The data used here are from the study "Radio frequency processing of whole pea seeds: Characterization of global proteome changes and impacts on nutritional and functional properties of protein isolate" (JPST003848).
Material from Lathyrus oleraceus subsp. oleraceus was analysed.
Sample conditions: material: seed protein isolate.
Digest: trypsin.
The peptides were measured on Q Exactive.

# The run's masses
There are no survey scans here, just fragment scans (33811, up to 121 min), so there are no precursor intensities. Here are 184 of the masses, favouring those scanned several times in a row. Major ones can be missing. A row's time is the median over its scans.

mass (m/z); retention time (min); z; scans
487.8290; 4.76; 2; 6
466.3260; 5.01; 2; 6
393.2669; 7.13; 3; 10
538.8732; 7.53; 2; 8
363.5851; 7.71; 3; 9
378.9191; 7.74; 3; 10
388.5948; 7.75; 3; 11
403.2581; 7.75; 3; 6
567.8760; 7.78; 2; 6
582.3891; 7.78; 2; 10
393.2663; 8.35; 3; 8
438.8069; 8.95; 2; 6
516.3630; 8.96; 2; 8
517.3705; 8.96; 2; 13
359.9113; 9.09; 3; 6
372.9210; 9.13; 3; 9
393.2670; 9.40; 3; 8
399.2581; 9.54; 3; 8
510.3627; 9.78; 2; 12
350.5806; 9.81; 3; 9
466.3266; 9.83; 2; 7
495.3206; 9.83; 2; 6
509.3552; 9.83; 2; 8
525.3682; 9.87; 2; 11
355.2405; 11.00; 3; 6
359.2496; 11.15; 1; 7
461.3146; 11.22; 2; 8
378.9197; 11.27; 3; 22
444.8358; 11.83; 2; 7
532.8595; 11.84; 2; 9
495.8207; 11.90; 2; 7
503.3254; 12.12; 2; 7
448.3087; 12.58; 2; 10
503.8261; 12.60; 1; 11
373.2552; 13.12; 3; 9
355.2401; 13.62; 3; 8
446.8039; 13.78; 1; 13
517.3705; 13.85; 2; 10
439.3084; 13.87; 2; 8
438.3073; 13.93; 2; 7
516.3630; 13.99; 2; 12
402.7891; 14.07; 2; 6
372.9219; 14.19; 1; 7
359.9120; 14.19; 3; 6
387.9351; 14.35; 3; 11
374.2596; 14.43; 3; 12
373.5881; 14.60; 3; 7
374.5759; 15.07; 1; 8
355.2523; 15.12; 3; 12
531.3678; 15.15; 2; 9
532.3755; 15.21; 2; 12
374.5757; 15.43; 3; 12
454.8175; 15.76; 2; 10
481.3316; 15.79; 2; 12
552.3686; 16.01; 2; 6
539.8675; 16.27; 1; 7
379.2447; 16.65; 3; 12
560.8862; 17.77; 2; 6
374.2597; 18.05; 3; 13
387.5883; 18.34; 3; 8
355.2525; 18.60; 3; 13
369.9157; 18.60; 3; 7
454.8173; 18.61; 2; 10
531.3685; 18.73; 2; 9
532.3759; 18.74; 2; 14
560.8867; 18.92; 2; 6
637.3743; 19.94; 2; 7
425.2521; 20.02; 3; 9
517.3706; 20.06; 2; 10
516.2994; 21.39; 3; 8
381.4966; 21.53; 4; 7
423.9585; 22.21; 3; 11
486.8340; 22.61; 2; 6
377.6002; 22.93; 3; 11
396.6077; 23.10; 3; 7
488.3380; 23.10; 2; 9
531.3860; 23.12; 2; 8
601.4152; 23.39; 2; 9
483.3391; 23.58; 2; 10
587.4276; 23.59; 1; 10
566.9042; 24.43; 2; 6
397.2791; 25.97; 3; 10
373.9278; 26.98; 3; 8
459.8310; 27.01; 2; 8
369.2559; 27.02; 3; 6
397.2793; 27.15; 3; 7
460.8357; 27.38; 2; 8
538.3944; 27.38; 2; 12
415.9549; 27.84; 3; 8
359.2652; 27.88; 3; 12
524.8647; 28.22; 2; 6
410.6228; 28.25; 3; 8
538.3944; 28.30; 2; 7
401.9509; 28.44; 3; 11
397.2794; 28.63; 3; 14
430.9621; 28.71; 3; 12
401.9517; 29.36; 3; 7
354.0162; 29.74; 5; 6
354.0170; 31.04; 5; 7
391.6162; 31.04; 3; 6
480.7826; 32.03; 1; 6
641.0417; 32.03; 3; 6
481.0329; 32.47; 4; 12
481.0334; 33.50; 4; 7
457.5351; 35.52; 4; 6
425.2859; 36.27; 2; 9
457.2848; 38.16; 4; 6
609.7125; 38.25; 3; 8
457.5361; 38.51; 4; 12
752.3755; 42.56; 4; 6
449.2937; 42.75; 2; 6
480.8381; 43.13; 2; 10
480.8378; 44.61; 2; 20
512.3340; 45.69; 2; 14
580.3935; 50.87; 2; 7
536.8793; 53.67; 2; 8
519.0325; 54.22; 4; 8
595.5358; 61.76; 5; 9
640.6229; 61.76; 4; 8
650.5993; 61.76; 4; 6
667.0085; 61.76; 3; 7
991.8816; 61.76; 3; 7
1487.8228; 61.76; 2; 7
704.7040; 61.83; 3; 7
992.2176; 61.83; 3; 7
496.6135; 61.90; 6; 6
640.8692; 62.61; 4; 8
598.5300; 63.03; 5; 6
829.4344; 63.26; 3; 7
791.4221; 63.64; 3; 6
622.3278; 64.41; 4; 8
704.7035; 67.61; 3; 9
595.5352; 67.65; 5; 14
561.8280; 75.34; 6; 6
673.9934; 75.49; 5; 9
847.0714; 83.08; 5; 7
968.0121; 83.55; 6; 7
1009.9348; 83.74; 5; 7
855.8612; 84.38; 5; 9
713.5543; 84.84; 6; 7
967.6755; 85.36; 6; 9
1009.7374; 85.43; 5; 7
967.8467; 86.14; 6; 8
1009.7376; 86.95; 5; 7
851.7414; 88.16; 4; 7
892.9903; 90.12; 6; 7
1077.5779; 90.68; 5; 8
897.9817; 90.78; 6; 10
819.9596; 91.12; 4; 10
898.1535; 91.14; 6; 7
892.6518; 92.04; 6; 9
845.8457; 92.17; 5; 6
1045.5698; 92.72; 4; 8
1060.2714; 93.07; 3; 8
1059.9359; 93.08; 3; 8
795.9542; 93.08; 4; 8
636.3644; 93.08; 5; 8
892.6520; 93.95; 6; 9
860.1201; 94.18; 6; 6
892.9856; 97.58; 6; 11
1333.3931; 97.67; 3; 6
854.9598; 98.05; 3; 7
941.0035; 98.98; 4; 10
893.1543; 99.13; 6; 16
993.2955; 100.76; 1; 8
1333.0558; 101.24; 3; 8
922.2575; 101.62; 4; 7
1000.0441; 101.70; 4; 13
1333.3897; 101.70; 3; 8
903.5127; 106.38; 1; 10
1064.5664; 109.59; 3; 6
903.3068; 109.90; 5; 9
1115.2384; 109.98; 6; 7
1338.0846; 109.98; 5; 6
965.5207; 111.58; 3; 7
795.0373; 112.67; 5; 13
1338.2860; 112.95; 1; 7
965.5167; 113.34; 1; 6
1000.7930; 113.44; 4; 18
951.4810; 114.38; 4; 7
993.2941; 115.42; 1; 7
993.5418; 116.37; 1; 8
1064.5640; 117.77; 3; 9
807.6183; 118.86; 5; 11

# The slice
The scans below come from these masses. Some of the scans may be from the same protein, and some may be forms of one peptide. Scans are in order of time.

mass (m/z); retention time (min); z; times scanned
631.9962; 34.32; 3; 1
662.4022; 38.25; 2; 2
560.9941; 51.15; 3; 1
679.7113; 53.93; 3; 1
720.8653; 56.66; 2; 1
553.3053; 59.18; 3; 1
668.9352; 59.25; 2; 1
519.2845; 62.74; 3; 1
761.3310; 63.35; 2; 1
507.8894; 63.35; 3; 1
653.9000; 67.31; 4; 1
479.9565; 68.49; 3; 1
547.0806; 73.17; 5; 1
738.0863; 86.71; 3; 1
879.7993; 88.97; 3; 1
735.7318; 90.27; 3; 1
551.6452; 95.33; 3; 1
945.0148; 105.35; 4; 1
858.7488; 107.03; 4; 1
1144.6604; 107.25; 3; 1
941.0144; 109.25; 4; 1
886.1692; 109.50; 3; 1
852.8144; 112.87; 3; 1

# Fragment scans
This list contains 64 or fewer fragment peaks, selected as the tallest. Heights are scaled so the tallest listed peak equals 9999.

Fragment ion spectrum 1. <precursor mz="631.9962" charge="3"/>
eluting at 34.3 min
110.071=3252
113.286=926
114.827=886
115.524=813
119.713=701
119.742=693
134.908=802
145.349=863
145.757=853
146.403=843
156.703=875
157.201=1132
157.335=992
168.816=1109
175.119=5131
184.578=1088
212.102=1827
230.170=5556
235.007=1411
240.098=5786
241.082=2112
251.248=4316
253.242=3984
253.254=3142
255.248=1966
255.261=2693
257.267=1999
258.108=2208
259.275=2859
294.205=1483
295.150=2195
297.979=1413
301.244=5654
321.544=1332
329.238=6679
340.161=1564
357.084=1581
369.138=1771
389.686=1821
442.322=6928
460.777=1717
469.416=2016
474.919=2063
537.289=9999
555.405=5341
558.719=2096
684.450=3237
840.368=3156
Ion assignments: none
Putative IDs: no confident match

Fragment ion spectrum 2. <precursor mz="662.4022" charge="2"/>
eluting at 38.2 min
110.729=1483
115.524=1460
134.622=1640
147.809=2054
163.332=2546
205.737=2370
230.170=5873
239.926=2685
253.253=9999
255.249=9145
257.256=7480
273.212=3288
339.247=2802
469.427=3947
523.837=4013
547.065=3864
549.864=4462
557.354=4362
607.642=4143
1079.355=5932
Ion assignments: none
Putative IDs: no confident match

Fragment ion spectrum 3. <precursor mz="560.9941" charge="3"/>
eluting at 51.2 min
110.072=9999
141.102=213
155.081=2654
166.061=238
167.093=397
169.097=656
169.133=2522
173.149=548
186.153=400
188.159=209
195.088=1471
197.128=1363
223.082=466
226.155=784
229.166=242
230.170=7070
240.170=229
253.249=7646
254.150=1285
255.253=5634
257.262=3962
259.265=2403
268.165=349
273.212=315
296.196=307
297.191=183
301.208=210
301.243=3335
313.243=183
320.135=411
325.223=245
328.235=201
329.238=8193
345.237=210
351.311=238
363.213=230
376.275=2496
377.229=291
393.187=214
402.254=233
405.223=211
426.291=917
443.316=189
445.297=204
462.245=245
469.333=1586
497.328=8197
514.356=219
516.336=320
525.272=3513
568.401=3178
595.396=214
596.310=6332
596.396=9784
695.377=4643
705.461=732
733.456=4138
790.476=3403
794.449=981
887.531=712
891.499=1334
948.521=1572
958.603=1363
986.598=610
Ion assignments: 110.07 = Imm-H; 596.40 = b4; 497.33 = b3; 329.24 = b1; 230.17 = tag ion; 596.31 = y3; 695.38 = y4; 733.46 = b5; 525.27 = y2; 790.48 = b6; 301.24 = a1; 568.40 = a4; 155.08 = internal-GP; 169.13 = internal-PV-CO; 376.28 = y1; 469.33 = a3; 948.52 = y7; 195.09 = internal-HG; 197.13 = internal-PV; 958.60 = a8; 891.50 = y6; 254.15 = internal-GPV; 794.45 = y5; 426.29 = b2; 705.46 = a5; 887.53 = b7; 169.10 = internal-PA; 986.60 = b8; 167.09 = internal-HG-CO; 268.17 = internal-PAV; 296.20 = internal-PVV; 462.25 = internal-PAVHG; 141.10 = internal-PA-CO; 405.22 = internal-PAVH
Putative IDs:
#1 [+229.1629]-VPAVHGPVVAC[+45.9877]K[+229.1629] (probable)
From: Thaumatin-like protein (KIW84_075949, A0A9D4VWB7)

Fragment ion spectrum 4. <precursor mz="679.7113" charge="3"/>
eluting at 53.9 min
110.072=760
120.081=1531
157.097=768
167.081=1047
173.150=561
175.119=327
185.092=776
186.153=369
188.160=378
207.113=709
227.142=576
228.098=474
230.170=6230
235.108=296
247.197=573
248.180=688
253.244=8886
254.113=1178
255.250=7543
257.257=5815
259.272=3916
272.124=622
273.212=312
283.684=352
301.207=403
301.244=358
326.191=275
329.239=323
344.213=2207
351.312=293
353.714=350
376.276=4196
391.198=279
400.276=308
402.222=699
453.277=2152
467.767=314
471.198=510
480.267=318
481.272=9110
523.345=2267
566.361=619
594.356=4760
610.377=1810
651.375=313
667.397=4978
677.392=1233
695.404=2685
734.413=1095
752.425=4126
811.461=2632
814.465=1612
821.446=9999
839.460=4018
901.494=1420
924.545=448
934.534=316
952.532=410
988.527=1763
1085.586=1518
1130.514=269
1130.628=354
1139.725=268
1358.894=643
Ion assignments: 821.45 = b6-H2O; 481.27 = b2; 230.17 = tag ion; 667.40 = y4; 594.36 = b3; 376.28 = y1; 752.43 = b5; 839.46 = b6; 695.40 = b4; 811.46 = a6; 523.35 = y2; 344.21 = b1; 453.28 = a2; 610.38 = y3; 988.53 = y7; 814.47 = y5; 120.08 = Imm-F; 1085.59 = y8; 901.49 = y6; 677.39 = b4-H2O; 254.11 = internal-PSS-H2O; 734.41 = b5-H2O; 167.08 = internal-PS-H2O; 185.09 = internal-PS; 157.10 = internal-PS-CO; 110.07 = Imm-H; 207.11 = internal-SF-CO; 272.12 = internal-PSS; 566.36 = a3; 934.53 = b7-H2O; 467.77 = b7-H2O 2+; 235.11 = internal-SF
Putative IDs:
#1 (+229.16)-NHLTGSIPSSFGSFK(+229.16) (secure)
From: Leucine-rich repeat-containing N-terminal plant-type domain-containing protein (KIW84_031780, A0A9D4XRJ8)

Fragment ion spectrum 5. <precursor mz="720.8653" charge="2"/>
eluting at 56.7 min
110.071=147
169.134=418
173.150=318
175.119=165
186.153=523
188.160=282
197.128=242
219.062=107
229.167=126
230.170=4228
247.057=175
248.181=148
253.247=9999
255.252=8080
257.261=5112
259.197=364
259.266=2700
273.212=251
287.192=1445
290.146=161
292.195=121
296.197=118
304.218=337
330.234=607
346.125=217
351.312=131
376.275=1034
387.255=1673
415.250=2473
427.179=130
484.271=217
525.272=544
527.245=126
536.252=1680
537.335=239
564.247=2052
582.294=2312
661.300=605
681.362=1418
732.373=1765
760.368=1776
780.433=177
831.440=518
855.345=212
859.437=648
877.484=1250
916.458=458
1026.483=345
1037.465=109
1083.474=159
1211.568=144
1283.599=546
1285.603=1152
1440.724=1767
Ion assignments: 230.17 = tag ion; 415.25 = b2; 582.29 = y3; 564.25 = b3; 760.37 = b5; 1440.72 = prec; 732.37 = a5; 536.25 = a3; 387.26 = a2; 287.19 = b1; 681.36 = y4; 877.48 = y6; 376.28 = y1; 859.44 = b6; 661.30 = b4; 525.27 = y2; 831.44 = a6; 916.46 = b7; 259.20 = a1; 1026.48 = y7; 346.13 = internal-C[+45.9877]PV; 780.43 = y5; 296.20 = internal-PVV
Putative IDs:
#1 [+229.1629]-GQC[+45.9877]PVVGC[+45.9877]K[+229.1629] (probable)
From: Thaumatin-like protein (KIW84_075949, A0A9D4VWB7)

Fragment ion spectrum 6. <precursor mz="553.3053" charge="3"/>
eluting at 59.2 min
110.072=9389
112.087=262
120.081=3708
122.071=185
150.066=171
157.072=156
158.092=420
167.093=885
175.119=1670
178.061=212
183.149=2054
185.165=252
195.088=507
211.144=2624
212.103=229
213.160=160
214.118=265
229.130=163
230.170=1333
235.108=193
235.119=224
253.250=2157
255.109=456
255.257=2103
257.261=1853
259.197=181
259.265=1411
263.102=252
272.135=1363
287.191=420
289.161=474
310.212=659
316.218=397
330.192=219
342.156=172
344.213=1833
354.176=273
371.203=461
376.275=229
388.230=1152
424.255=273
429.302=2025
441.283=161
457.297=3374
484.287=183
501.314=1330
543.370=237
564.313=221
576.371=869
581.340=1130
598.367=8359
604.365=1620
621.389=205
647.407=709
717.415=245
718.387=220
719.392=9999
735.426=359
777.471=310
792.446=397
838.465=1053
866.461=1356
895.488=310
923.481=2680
Ion assignments: 719.39 = b5; 110.07 = Imm-H; 598.37 = y5; 120.08 = Imm-F; 457.30 = b3; 923.48 = b7; 211.14 = internal-PL; 183.15 = internal-PL-CO; 429.30 = a3; 344.21 = b2; 175.12 = y1; 604.37 = b4; 272.14 = y2-NH3; 866.46 = b6; 230.17 = tag ion; 501.31 = y4; 388.23 = y3; 581.34 = y5-NH3; 838.47 = a6; 167.09 = internal-GH-CO; 576.37 = a4; 310.21 = internal-PLV; 195.09 = internal-GH; 289.16 = y2; 371.20 = y3-NH3; 158.09 = y1-NH3; 287.19 = b1; 316.22 = a2; 792.45 = y7; 735.43 = y6; 895.49 = a7; 424.26 = internal-PLVN; 214.12 = internal-VN; 112.09 = Imm-R-NH3; 263.10 = internal-FD; 185.17 = internal-LV-CO; 235.12 = internal-HP; 235.11 = internal-FD-CO; 484.29 = y4-NH3; 259.20 = a1; 342.16 = internal-FGH; 213.16 = internal-LV
Putative IDs:
#1 (+229.16)-GGLFDFGHPLVNR (secure)
From: Outer envelope pore protein 16-2, chloroplastic (KIW84_040881, A0A9D5AQE3)

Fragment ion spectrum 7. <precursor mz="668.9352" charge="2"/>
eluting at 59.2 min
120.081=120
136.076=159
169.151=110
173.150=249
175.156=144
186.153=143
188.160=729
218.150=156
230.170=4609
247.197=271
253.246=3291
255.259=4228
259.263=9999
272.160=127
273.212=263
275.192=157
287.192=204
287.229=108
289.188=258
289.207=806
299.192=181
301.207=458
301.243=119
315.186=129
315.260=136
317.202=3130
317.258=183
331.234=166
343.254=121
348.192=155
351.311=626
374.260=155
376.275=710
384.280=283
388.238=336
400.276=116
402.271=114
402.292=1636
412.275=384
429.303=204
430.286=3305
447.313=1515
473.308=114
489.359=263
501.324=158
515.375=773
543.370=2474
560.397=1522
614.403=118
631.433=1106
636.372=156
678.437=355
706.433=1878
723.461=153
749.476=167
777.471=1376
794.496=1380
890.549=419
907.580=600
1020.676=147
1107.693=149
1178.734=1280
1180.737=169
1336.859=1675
Ion assignments: 230.17 = tag ion; 430.29 = b2; 317.20 = b1; 543.37 = y3-NH3; 1336.86 = prec; 402.29 = a2; 560.40 = y3; 447.31 = y2; 777.47 = b5; 289.21 = a1; 376.28 = y1; 907.58 = y6; 890.55 = b6; 412.28 = b2-H2O; 429.30 = y2-H2O; 749.48 = a5; 136.08 = Imm-Y; 501.32 = b3; 348.19 = internal-LAY
Putative IDs:
#1 (+229.16)-SLAYLLAK(+229.16) (probable)
#2 (+229.16)-SLALYLAK(+229.16) (outside chance)
From: Aspartate carbamoyltransferase 1, chloroplastic (PYRB1, Q43086) (or a close relative)

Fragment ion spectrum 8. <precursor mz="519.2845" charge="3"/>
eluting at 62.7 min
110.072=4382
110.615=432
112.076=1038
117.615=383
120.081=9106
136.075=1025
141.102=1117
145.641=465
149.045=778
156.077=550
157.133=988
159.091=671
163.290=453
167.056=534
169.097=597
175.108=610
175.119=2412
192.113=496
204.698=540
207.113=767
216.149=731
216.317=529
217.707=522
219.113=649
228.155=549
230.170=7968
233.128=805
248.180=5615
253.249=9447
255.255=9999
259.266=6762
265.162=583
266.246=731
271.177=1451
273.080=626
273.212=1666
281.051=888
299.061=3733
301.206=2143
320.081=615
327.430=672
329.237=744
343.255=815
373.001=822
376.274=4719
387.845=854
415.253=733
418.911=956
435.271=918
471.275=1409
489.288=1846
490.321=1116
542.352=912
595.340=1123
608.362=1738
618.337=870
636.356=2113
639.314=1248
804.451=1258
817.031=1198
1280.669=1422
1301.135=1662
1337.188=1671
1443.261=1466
Ion assignments: 120.08 = Imm-F; 230.17 = tag ion; 376.27 = y1; 301.21 = b1; 636.36 = b4; 489.29 = b3; 608.36 = a4; 273.21 = a1; 471.28 = b3-H2O; 804.45 = b6; 639.31 = y3; 490.32 = y2; 618.34 = b4-H2O
Putative IDs:
#1 [+229.1629]-ATSFPALC[+45.9877]NK[+229.1629] (probable)
From: Protein DJ-1 B (KIW84_056706, A0A9D4X3Y5)

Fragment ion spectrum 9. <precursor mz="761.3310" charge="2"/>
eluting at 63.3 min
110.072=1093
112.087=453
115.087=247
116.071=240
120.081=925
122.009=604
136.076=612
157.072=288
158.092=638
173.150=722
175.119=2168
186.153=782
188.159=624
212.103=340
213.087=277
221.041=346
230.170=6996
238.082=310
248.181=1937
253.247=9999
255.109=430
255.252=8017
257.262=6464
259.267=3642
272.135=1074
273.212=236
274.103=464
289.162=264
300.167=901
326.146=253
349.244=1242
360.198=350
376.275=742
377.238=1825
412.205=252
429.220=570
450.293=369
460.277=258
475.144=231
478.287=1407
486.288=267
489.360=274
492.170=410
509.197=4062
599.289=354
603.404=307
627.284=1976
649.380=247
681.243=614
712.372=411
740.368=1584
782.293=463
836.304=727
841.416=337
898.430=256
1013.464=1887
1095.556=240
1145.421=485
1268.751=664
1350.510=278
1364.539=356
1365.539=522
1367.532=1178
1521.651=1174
Ion assignments: 230.17 = tag ion; 509.20 = y4; 175.12 = y1; 627.28 = b3; 1013.46 = b7; 377.24 = b1; 740.37 = b4; 478.29 = b2; 349.24 = a1; 1521.65 = prec; 272.14 = y2-NH3; 120.08 = Imm-F; 158.09 = y1-NH3; 681.24 = y6; 1145.42 = y10; 274.10 = internal-TGD; 782.29 = y7; 112.09 = Imm-R-NH3; 712.37 = a4; 492.17 = y4-NH3; 450.29 = a2; 599.29 = a3; 360.20 = y3; 841.42 = b5; 289.16 = y2; 460.28 = b2-H2O; 898.43 = b6
Putative IDs:
#1 [+229.1629]-FTC[+45.9877]LTGDC[+45.9877]ANR (probable)
From: Thaumatin-like protein (KIW84_075949, A0A9D4VWB7)

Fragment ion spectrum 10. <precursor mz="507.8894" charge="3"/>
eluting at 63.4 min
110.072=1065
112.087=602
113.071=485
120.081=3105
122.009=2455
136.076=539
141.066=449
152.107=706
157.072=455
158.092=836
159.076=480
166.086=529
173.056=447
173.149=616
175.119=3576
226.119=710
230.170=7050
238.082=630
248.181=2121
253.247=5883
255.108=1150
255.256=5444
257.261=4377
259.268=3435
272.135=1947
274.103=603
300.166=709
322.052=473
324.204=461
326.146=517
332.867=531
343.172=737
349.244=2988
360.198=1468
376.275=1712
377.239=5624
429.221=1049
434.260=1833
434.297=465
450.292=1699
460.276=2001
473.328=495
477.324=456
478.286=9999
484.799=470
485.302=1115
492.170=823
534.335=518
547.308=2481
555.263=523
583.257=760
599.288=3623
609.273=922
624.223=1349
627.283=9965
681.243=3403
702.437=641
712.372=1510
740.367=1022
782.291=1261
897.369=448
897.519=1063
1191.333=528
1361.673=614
Same neutral mass as scan 9, in a different charge state and at about the same time. The peaks in common include scan 9's b1, b2, b3, b4, y1, y3, y6 and y7.
Ion assignments: 478.29 = b2; 627.28 = b3; 230.17 = tag ion; 377.24 = b1; 599.29 = a3; 175.12 = y1; 681.24 = y6; 120.08 = Imm-F; 349.24 = a1; 460.28 = b2-H2O; 272.14 = y2-NH3; 450.29 = a2; 712.37 = a4; 360.20 = y3; 624.22 = y5; 782.29 = y7; 740.37 = b4; 609.27 = b3-H2O; 158.09 = y1-NH3; 492.17 = y4-NH3; 343.17 = y3-NH3; 274.10 = internal-TGD; 112.09 = Imm-R-NH3; 159.08 = internal-TG; 322.05 = internal-GDC[+45.9877]; 141.07 = internal-TG-H2O; 173.06 = internal-GD
Putative IDs:
#1 [+229.1629]-FTC[+45.9877]LTGDC[+45.9877]ANR (probable)
From: Thaumatin-like protein (KIW84_075949, A0A9D4VWB7)

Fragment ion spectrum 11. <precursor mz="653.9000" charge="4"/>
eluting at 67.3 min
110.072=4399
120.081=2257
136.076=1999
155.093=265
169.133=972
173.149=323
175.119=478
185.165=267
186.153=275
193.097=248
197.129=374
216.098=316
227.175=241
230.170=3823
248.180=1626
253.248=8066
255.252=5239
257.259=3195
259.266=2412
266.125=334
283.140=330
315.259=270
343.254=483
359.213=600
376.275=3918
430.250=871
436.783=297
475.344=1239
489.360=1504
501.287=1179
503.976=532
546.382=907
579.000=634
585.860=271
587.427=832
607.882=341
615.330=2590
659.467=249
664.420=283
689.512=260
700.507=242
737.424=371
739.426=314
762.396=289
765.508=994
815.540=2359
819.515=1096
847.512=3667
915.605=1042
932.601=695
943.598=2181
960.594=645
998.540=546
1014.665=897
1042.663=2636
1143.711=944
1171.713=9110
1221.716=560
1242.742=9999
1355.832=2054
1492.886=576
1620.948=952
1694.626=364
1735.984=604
Ion assignments: 1242.74 = b8; 1171.71 = b7; 110.07 = Imm-H; 376.28 = y1; 230.17 = tag ion; 1042.66 = b6; 815.54 = b3; 943.60 = b5; 1355.83 = b9; 136.08 = Imm-Y; 489.36 = y2; 915.61 = a5; 765.51 = y4; 1620.95 = b11; 1143.71 = a7; 1014.67 = a6; 587.43 = b1; 579.00 = b12 3+; 1492.89 = b10; 266.13 = internal-HQ; 436.78 = b4 2+; 700.51 = b2; 227.18 = internal-LI
Putative IDs:
#1 (+229.16)-K(+229.16)LDGAVEAIHQNLIYLK(+229.16) (secure)
From: GOLD domain-containing protein (KIW84_053892, A0A9D5AHE6)

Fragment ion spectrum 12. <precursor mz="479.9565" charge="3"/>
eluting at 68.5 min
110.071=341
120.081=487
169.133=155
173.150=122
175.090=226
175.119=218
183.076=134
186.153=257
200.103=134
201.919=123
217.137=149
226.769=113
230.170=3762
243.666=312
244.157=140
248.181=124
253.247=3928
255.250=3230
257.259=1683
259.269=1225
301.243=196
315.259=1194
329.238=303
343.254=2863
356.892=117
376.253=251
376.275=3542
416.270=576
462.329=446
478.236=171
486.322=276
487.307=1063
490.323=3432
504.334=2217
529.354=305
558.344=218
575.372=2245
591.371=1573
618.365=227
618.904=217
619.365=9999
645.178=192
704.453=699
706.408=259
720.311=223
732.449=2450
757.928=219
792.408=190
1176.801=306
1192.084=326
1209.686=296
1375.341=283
Ion assignments: 619.37 = b3; 230.17 = tag ion; 376.28 = y1; 490.32 = b2; 343.25 = b1; 732.45 = b4; 575.37 = y3; 504.33 = y2; 591.37 = a3; 315.26 = a1; 487.31 = y2-NH3; 704.45 = a4; 120.08 = Imm-F; 462.33 = a2; 486.32 = y2-H2O; 706.41 = y4; 558.34 = y3-NH3; 244.16 = y2-NH3 2+; 200.10 = internal-AQ
Putative IDs:
#1 (+229.16)-LFEIMAQK(+229.16) (secure)
From: Uridine 5'-monophosphate synthase (KIW84_056101, A0A9D4WYE7)

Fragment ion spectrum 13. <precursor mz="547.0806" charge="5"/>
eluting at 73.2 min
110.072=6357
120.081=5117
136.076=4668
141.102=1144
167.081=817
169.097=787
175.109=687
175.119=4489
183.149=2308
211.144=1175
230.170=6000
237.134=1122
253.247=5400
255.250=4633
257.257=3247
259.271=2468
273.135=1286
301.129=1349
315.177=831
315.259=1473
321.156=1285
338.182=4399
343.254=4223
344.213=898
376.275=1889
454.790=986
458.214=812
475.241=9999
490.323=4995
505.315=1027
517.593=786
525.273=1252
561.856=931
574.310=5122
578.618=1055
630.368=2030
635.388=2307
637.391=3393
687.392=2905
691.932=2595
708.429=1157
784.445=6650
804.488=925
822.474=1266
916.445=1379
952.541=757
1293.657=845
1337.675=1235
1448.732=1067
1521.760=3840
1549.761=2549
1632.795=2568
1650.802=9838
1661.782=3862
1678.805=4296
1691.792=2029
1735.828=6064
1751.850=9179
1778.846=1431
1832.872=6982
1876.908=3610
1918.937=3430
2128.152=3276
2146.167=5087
Ion assignments: none
Putative IDs: unassigned

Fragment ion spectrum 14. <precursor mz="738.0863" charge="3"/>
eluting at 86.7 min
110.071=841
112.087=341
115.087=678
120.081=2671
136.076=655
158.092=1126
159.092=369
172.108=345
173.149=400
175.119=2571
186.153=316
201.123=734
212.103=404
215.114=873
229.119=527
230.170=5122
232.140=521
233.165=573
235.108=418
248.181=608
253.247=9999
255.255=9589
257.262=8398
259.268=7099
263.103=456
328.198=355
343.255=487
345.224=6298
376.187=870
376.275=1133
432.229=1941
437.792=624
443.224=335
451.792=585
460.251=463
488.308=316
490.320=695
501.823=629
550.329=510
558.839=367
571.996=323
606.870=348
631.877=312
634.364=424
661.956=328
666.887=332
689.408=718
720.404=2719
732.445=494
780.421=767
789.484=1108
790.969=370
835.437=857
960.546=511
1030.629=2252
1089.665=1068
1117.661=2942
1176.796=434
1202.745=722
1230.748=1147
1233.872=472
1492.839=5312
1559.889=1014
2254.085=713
Ion assignments: 345.22 = y3; 1492.84 = b9; 230.17 = tag ion; 1117.66 = b6; 720.40 = y6; 120.08 = Imm-F; 175.12 = y1; 1030.63 = b5; 432.23 = b2; 1230.75 = b7; 158.09 = y1-NH3; 789.48 = b3; 1089.67 = a6; 215.11 = y2-NH3; 376.19 = internal-LFD; 835.44 = y7; 1202.75 = a7; 689.41 = b8 2+; 451.79 = b4 2+; 232.14 = y2; 550.33 = b6-H2O 2+; 460.25 = y4; 328.20 = y3-NH3; 606.87 = b7-H2O 2+; 112.09 = Imm-R-NH3; 443.22 = y4-NH3
Putative IDs:
#1 (+229.16)-SDK(+229.16)LQSLFDFIDIGR (secure)
From: UBX domain-containing protein (KIW84_042067, A0A9D5AS47)

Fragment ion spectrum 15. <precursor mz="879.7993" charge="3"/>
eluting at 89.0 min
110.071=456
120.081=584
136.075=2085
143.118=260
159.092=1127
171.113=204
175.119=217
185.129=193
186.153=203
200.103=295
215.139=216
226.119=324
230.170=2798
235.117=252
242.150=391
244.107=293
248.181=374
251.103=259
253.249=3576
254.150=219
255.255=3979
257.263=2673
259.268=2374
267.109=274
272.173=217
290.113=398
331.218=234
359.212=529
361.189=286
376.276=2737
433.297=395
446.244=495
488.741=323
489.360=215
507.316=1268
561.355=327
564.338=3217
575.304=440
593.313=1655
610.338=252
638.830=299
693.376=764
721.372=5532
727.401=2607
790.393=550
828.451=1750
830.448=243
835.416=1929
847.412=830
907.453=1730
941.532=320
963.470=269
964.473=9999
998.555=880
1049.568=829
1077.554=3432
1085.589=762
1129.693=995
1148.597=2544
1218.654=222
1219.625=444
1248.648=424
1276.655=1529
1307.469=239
Ion assignments: 964.47 = b6; 721.37 = b4; 1077.55 = b7; 564.34 = y3; 230.17 = tag ion; 376.28 = y1; 727.40 = y4; 1148.60 = b8; 136.08 = Imm-Y; 828.45 = y5; 907.45 = b5; 593.31 = b3; 1276.66 = b10; 507.32 = y2; 159.09 = Imm-W; 998.56 = y7; 1049.57 = a7; 693.38 = a4; 1085.59 = y8; 120.08 = Imm-F; 359.21 = b1; 446.24 = b2; 1219.63 = b9; 575.30 = b3-H2O; 1248.65 = y9; 242.15 = internal-GLA; 941.53 = y6; 200.10 = internal-AAG; 244.11 = internal-WG; 143.12 = internal-GL-CO; 251.10 = internal-YS; 331.22 = a1; 215.14 = internal-LT; 171.11 = internal-GL; 185.13 = internal-LA
Putative IDs:
#1 (+229.16)-ESFQWGLAAGLYSGLTYGMK(+229.16) (secure)
From: Outer envelope pore protein 16-2, chloroplastic (KIW84_040881, A0A9D5AQE3)

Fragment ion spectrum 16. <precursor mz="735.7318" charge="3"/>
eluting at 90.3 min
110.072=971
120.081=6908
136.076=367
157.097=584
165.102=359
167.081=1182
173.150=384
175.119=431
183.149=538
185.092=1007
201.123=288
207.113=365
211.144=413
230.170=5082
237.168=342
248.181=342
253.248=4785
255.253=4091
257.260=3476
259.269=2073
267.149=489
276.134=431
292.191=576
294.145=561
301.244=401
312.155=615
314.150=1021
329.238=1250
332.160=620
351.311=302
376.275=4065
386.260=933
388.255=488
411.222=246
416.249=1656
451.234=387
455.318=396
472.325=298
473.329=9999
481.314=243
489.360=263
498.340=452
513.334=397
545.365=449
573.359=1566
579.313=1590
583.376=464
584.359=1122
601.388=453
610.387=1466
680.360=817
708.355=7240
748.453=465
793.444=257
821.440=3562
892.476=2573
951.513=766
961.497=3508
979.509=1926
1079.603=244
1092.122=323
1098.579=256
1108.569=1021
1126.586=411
Ion assignments: 473.33 = y2; 708.36 = b3; 120.08 = Imm-F; 230.17 = tag ion; 376.28 = y1; 821.44 = b4; 961.50 = b6-H2O; 892.48 = b5; 979.51 = b6; 416.25 = b1; 579.31 = b2; 167.08 = internal-PS-H2O; 584.36 = y3-NH3; 314.15 = internal-SFP-H2O; 1108.57 = b7-H2O; 185.09 = internal-PS; 680.36 = a3; 951.51 = a6; 332.16 = internal-SFP; 157.10 = internal-PS-CO; 388.26 = a1; 748.45 = y4; 583.38 = y3-H2O; 601.39 = y3; 276.13 = internal-FQ; 1126.59 = b7; 455.32 = y2-H2O; 136.08 = Imm-Y; 237.17 = y2 2+; 793.44 = a4; 1098.58 = a7; 1079.60 = y7
Putative IDs:
#1 (+229.16)-WYEIASFPSFFQPK(+229.16) (secure)
From: Lipocalin/cytosolic fatty-acid binding domain-containing protein (KIW84_040232, A0A9D4X6Z1)

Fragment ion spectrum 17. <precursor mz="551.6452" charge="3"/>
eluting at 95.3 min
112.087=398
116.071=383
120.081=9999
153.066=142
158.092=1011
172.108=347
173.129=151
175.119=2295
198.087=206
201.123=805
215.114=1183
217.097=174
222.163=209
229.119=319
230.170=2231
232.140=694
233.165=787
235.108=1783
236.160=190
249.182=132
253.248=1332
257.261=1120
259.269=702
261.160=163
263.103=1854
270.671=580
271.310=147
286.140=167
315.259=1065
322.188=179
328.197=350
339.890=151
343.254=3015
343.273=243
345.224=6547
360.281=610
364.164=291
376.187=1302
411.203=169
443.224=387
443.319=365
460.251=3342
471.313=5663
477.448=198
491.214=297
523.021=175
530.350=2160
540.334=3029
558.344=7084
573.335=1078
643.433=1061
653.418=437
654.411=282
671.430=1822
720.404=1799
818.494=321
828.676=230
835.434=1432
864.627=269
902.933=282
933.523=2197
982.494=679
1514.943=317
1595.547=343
Against scan 14, the neutral mass is about 559.32 Da lighter. Shared peaks include that scan's y1, y2, y3, y4, y6 and y7. Shifted by that mass: that scan's b5 to 471.31 (b2 here), b6 to 558.34 (b3 here), b7 to 671.43 (b4 here), b9 to 933.52 (b6 here).
Ion assignments: 120.08 = Imm-F; 558.34 = b3; 345.22 = y3; 471.31 = b2; 460.25 = y4; 540.33 = b3-H2O; 343.25 = b1; 175.12 = y1; 230.17 = tag ion; 933.52 = b6; 530.35 = a3; 263.10 = internal-FD; 671.43 = b4; 720.40 = y6; 235.11 = internal-FD-CO; 835.43 = y7; 376.19 = internal-LFD; 215.11 = y2-NH3; 573.34 = y5; 315.26 = a1; 643.43 = a4; 158.09 = y1-NH3; 201.12 = internal-SL; 233.17 = internal-LF-CO; 232.14 = y2; 982.49 = y8; 653.42 = b4-H2O; 112.09 = Imm-R-NH3; 443.22 = y4-NH3; 443.32 = a2; 328.20 = y3-NH3; 818.49 = b5; 229.12 = internal-ID; 491.21 = internal-DFID; 286.14 = internal-DIG; 261.16 = internal-LF; 173.13 = internal-SL-CO
Putative IDs:
#1 (+229.16)-LQSLFDFIDIGR (secure)
From: UBX domain-containing protein (KIW84_042067, A0A9D5AS47)

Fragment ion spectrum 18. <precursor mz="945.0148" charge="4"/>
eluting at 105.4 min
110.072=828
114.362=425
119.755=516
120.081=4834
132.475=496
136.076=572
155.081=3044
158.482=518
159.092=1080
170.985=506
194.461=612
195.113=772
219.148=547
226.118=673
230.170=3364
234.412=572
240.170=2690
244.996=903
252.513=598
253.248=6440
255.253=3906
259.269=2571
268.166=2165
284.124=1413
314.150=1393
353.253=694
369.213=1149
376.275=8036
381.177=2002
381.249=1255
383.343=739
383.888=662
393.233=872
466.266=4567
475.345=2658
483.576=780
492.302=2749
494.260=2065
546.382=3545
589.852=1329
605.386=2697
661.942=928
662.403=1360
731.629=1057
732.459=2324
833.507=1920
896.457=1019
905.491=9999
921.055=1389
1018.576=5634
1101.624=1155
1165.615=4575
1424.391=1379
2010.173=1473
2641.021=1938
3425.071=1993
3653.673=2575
Ion assignments: 905.49 = b7; 376.28 = y1; 1018.58 = b8; 120.08 = Imm-F; 1165.62 = b9; 546.38 = y3; 230.17 = tag ion; 155.08 = internal-PG; 492.30 = b2; 605.39 = b3; 475.35 = y2; 732.46 = y4; 268.17 = internal-PGI; 494.26 = internal-PPEGL; 381.18 = internal-PPEG; 833.51 = y5; 284.12 = internal-PEG; 662.40 = b4; 381.25 = internal-PGIL; 159.09 = Imm-W; 393.23 = b1; 195.11 = internal-PP; 136.08 = Imm-Y
Putative IDs:
#1 (+229.16)-YVIGGADLM(+15.99)FPGILVPPEGLPSFAAGETWAVK(+229.16) (probable)
From: SUI1 domain-containing protein (KIW84_076237, A0A9D4VVZ4)

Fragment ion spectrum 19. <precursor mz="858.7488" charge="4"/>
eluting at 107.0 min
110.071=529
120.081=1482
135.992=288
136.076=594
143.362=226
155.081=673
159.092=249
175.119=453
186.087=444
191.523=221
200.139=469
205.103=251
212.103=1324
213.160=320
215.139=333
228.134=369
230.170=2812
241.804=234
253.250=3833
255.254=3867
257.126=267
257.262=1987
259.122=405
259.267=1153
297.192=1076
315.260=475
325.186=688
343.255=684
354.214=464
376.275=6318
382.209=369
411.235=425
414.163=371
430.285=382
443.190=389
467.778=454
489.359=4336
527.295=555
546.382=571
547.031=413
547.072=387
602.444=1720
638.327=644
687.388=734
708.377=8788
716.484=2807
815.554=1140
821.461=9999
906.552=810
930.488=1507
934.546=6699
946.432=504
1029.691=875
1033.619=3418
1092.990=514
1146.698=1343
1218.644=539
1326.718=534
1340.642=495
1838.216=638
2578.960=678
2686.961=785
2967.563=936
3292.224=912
Ion assignments: 821.46 = b5; 708.38 = b4; 934.55 = b6; 376.28 = y1; 489.36 = y2; 1033.62 = b7; 230.17 = tag ion; 716.48 = y4; 602.44 = y3; 120.08 = Imm-F; 1146.70 = b8; 212.10 = internal-PGG; 815.55 = y5; 1029.69 = y7; 906.55 = a6; 325.19 = internal-LPGG; 343.26 = b1; 155.08 = internal-PG; 136.08 = Imm-Y; 315.26 = a1; 200.14 = internal-NL-CO; 186.09 = internal-AN; 430.29 = b2; 228.13 = internal-NL; 382.21 = internal-PGGLG; 215.14 = internal-TL; 213.16 = internal-IV; 257.13 = internal-GAQ
Putative IDs:
#1 (+229.16)-LSYDLIVLPGGLGGAQAFANSETLVNLLK(+229.16) (probable)
From: Protein DJ-1 B (KIW84_056706, A0A9D4X3Y5)

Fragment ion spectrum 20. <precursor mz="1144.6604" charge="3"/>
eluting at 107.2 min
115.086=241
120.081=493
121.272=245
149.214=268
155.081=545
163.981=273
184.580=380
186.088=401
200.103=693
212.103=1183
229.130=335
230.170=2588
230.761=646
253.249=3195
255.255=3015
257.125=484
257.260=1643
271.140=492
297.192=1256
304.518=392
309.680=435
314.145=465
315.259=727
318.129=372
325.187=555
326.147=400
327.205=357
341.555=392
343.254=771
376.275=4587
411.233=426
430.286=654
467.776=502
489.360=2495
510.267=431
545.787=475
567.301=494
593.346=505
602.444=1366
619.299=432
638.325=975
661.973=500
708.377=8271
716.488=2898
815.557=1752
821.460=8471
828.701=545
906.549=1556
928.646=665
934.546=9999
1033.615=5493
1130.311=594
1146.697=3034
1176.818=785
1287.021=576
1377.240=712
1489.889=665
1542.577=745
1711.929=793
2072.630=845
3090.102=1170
The same neutral mass as scan 19, in a different charge state and at about the same time. Recurring here: that scan's b6, b7, b8, y1, y2, y3, y4 and y5.
Ion assignments: 934.55 = b6; 821.46 = b5; 708.38 = b4; 1033.62 = b7; 376.28 = y1; 1146.70 = b8; 716.49 = y4; 230.17 = tag ion; 489.36 = y2; 815.56 = y5; 906.55 = a6; 602.44 = y3; 212.10 = internal-PGG; 343.25 = b1; 315.26 = a1; 200.10 = internal-AQ; 928.65 = y6; 430.29 = b2; 325.19 = internal-LPGG; 155.08 = internal-PG; 593.35 = b3; 120.08 = Imm-F; 271.14 = internal-AQA; 257.13 = internal-GAQ; 314.15 = internal-GGAQ; 186.09 = internal-AN; 318.13 = internal-SET; 327.21 = internal-LVN
Putative IDs:
#1 (+229.16)-LSYDLIVLPGGLGGAQAFANSETLVNLLK(+229.16) (secure)
From: Protein DJ-1 B (KIW84_056706, A0A9D4X3Y5)

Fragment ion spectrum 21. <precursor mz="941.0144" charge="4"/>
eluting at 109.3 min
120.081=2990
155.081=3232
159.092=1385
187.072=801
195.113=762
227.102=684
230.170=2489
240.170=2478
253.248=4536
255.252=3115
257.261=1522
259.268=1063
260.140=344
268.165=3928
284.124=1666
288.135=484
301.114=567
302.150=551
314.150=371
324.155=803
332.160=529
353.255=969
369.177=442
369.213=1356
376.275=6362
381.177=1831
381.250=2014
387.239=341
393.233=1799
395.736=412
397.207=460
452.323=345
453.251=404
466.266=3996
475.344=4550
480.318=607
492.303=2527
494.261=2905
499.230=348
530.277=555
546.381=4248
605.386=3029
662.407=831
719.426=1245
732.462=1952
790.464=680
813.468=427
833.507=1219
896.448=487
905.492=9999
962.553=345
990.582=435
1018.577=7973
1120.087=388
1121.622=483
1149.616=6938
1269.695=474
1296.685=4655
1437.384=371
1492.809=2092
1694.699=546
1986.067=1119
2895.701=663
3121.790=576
Compared with scan 18, this peptide measures about 16.00 Da lighter. Recurring here: that scan's b4, b7, b8, y1, y2, y3, y4 and y5. Moved by the same mass: that scan's b9 to 1149.62.
Ion assignments: 905.49 = b7; 1018.58 = b8; 1149.62 = b9; 376.28 = y1; 1296.69 = b10; 475.34 = y2; 546.38 = y3; 268.17 = internal-PGI; 155.08 = internal-PG; 605.39 = b3; 120.08 = Imm-F; 494.26 = internal-PPEGL; 492.30 = b2; 230.17 = tag ion; 1492.81 = y12; 381.25 = internal-PGIL; 732.46 = y4; 381.18 = internal-PPEG; 393.23 = b1; 284.12 = internal-PEG; 159.09 = Imm-W; 719.43 = b5; 833.51 = y5; 1986.07 = y17; 662.41 = b4; 324.16 = internal-PPE; 187.07 = internal-AD; 195.11 = internal-PP; 227.10 = internal-PE; 790.46 = b6; 480.32 = internal-PGILV; 301.11 = internal-GGAD; 302.15 = internal-FPG; 332.16 = internal-PSF; 288.14 = internal-TW; 1121.62 = a9; 397.21 = internal-PEGL; 990.58 = a8; 314.15 = internal-PSF-H2O; 962.55 = y6; 260.14 = internal-TW-CO
Putative IDs:
#1 (+229.16)-YVIGGADLMFPGILVPPEGLPSFAAGETWAVK(+229.16) (secure)
From: SUI1 domain-containing protein (KIW84_076237, A0A9D4VVZ4)

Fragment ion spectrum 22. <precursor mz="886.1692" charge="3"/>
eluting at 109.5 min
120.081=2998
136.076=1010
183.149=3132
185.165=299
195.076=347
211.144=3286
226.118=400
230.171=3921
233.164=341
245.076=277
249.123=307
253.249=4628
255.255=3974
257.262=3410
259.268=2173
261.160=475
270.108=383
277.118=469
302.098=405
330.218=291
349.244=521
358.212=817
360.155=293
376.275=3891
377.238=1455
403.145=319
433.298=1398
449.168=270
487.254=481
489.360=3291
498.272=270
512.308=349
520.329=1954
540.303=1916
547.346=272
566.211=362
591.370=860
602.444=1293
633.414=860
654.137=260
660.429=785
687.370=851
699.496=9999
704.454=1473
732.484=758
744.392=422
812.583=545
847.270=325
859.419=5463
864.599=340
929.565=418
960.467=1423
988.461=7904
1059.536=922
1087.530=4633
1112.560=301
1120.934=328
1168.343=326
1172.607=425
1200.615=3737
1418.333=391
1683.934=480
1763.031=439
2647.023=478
Ion assignments: 699.50 = y4; 988.46 = b6; 859.42 = b5; 1087.53 = b7; 230.17 = tag ion; 376.28 = y1; 1200.62 = b8; 489.36 = y2; 211.14 = internal-LP; 183.15 = internal-LP-CO; 120.08 = Imm-F; 540.30 = b2; 377.24 = b1; 960.47 = a6; 602.44 = y3; 136.08 = Imm-Y; 1059.54 = a7; 687.37 = b3; 358.21 = internal-PLF; 812.58 = y5; 349.24 = a1; 487.25 = internal-PLFE; 261.16 = internal-LF; 277.12 = internal-FE; 744.39 = b4; 302.10 = internal-GDE; 512.31 = a2; 233.16 = internal-LF-CO; 249.12 = internal-FE-CO; 245.08 = internal-DE; 449.17 = internal-FGDE
Putative IDs:
#1 (+229.16)-FYFGDEVLPLFETGIPLLK(+229.16) (secure)
From: ribose-phosphate diphosphokinase (KIW84_055166, A0A9D5AL12)

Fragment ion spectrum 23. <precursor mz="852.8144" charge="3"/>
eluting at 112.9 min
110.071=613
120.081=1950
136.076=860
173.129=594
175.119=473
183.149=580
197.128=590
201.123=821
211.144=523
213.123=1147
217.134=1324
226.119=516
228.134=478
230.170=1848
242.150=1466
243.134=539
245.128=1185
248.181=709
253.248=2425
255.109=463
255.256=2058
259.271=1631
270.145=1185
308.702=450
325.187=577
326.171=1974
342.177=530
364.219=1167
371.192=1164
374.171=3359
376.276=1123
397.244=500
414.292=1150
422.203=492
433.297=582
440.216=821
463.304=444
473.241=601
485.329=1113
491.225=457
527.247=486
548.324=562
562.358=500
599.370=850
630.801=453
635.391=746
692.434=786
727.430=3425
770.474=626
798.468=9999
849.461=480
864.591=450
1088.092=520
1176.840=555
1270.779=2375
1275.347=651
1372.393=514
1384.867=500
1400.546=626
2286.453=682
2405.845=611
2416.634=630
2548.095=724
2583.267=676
Ion assignments: 798.47 = b6; 727.43 = b5; 374.17 = internal-PFE; 120.08 = Imm-F; 230.17 = tag ion; 242.15 = y2-H2O; 414.29 = b2; 485.33 = b3; 599.37 = b4; 770.47 = a6; 473.24 = internal-PFEV; 243.13 = y2-NH3
Putative IDs:
#1 (+229.16)-ALANQAPFEVLSLAGSIANSLQI (uncertain)
From: ribose-phosphate diphosphokinase (KIW84_055166, A0A9D5AL12), if the peptide is right

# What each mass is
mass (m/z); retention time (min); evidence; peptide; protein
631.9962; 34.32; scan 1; unlabelled; -
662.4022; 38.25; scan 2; unlabelled; -
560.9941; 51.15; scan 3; [+229.1629]-VPAVHGPVVAC[+45.9877]K[+229.1629]; Thaumatin-like protein (A0A9D4VWB7)
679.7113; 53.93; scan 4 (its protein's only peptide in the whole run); (+229.16)-NHLTGSIPSSFGSFK(+229.16); Leucine-rich repeat-containing N-terminal plant-type domain-containing protein (A0A9D4XRJ8) (rests on one peptide)
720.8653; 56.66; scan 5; [+229.1629]-GQC[+45.9877]PVVGC[+45.9877]K[+229.1629]; Thaumatin-like protein (A0A9D4VWB7)
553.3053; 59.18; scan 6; (+229.16)-GGLFDFGHPLVNR; Outer envelope pore protein 16-2, chloroplastic (A0A9D5AQE3)
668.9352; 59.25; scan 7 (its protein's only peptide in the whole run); (+229.16)-SLAYLLAK(+229.16); PYRB1 (or a close relative) (rests on one peptide)
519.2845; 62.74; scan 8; [+229.1629]-ATSFPALC[+45.9877]NK[+229.1629]; Protein DJ-1 B (A0A9D4X3Y5)
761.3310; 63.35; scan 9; [+229.1629]-FTC[+45.9877]LTGDC[+45.9877]ANR; Thaumatin-like protein (A0A9D4VWB7)
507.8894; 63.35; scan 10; [+229.1629]-FTC[+45.9877]LTGDC[+45.9877]ANR; Thaumatin-like protein (A0A9D4VWB7)
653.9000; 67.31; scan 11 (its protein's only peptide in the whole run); (+229.16)-K(+229.16)LDGAVEAIHQNLIYLK(+229.16); GOLD domain-containing protein (A0A9D5AHE6) (rests on one peptide)
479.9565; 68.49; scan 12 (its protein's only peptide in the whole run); (+229.16)-LFEIMAQK(+229.16); Uridine 5'-monophosphate synthase (A0A9D4WYE7) (rests on one peptide)
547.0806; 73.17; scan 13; unlabelled; -
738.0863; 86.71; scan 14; (+229.16)-SDK(+229.16)LQSLFDFIDIGR; UBX domain-containing protein (A0A9D5AS47)
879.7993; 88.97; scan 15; (+229.16)-ESFQWGLAAGLYSGLTYGMK(+229.16); Outer envelope pore protein 16-2, chloroplastic (A0A9D5AQE3)
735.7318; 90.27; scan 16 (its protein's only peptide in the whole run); (+229.16)-WYEIASFPSFFQPK(+229.16); Lipocalin/cytosolic fatty-acid binding domain-containing protein (A0A9D4X6Z1) (rests on one peptide)
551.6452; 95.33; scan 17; (+229.16)-LQSLFDFIDIGR; UBX domain-containing protein (A0A9D5AS47)
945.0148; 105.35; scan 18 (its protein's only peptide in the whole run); (+229.16)-YVIGGADLM(+15.99)FPGILVPPEGLPSFAAGETWAVK(+229.16); SUI1 domain-containing protein (A0A9D4VVZ4) (rests on one peptide)
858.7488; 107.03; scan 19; (+229.16)-LSYDLIVLPGGLGGAQAFANSETLVNLLK(+229.16); Protein DJ-1 B (A0A9D4X3Y5)
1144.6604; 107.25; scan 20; (+229.16)-LSYDLIVLPGGLGGAQAFANSETLVNLLK(+229.16); Protein DJ-1 B (A0A9D4X3Y5)
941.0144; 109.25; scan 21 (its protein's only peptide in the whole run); (+229.16)-YVIGGADLMFPGILVPPEGLPSFAAGETWAVK(+229.16); SUI1 domain-containing protein (A0A9D4VVZ4) (rests on one peptide)
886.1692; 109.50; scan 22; (+229.16)-FYFGDEVLPLFETGIPLLK(+229.16); ribose-phosphate diphosphokinase (A0A9D5AL12)
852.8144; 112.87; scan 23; (+229.16)-ALANQAPFEVLSLAGSIANSLQI (uncertain); ribose-phosphate diphosphokinase (A0A9D5AL12), if the peptide is right

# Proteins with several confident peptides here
- Scans 3, 5, 9 and 10: 3 peptides of Thaumatin-like protein (KIW84_075949, A0A9D4VWB7). These scans cover residues 94-104, 154-162 and 177-188 of its 253 residues.
- Scans 6 and 15: 2 peptides of Outer envelope pore protein 16-2, chloroplastic (KIW84_040881, A0A9D5AQE3). These scans cover residues 56-68 and 139-158 of its 213 residues.
- Scans 8, 19 and 20: 2 peptides of Protein DJ-1 B (KIW84_056706, A0A9D4X3Y5). These scans cover residues 314-342 and 373-382 of its 437 residues.
- Scans 14 and 17: 2 peptides of UBX domain-containing protein (KIW84_042067, A0A9D5AS47). These scans cover residues 526-540 of its 584 residues.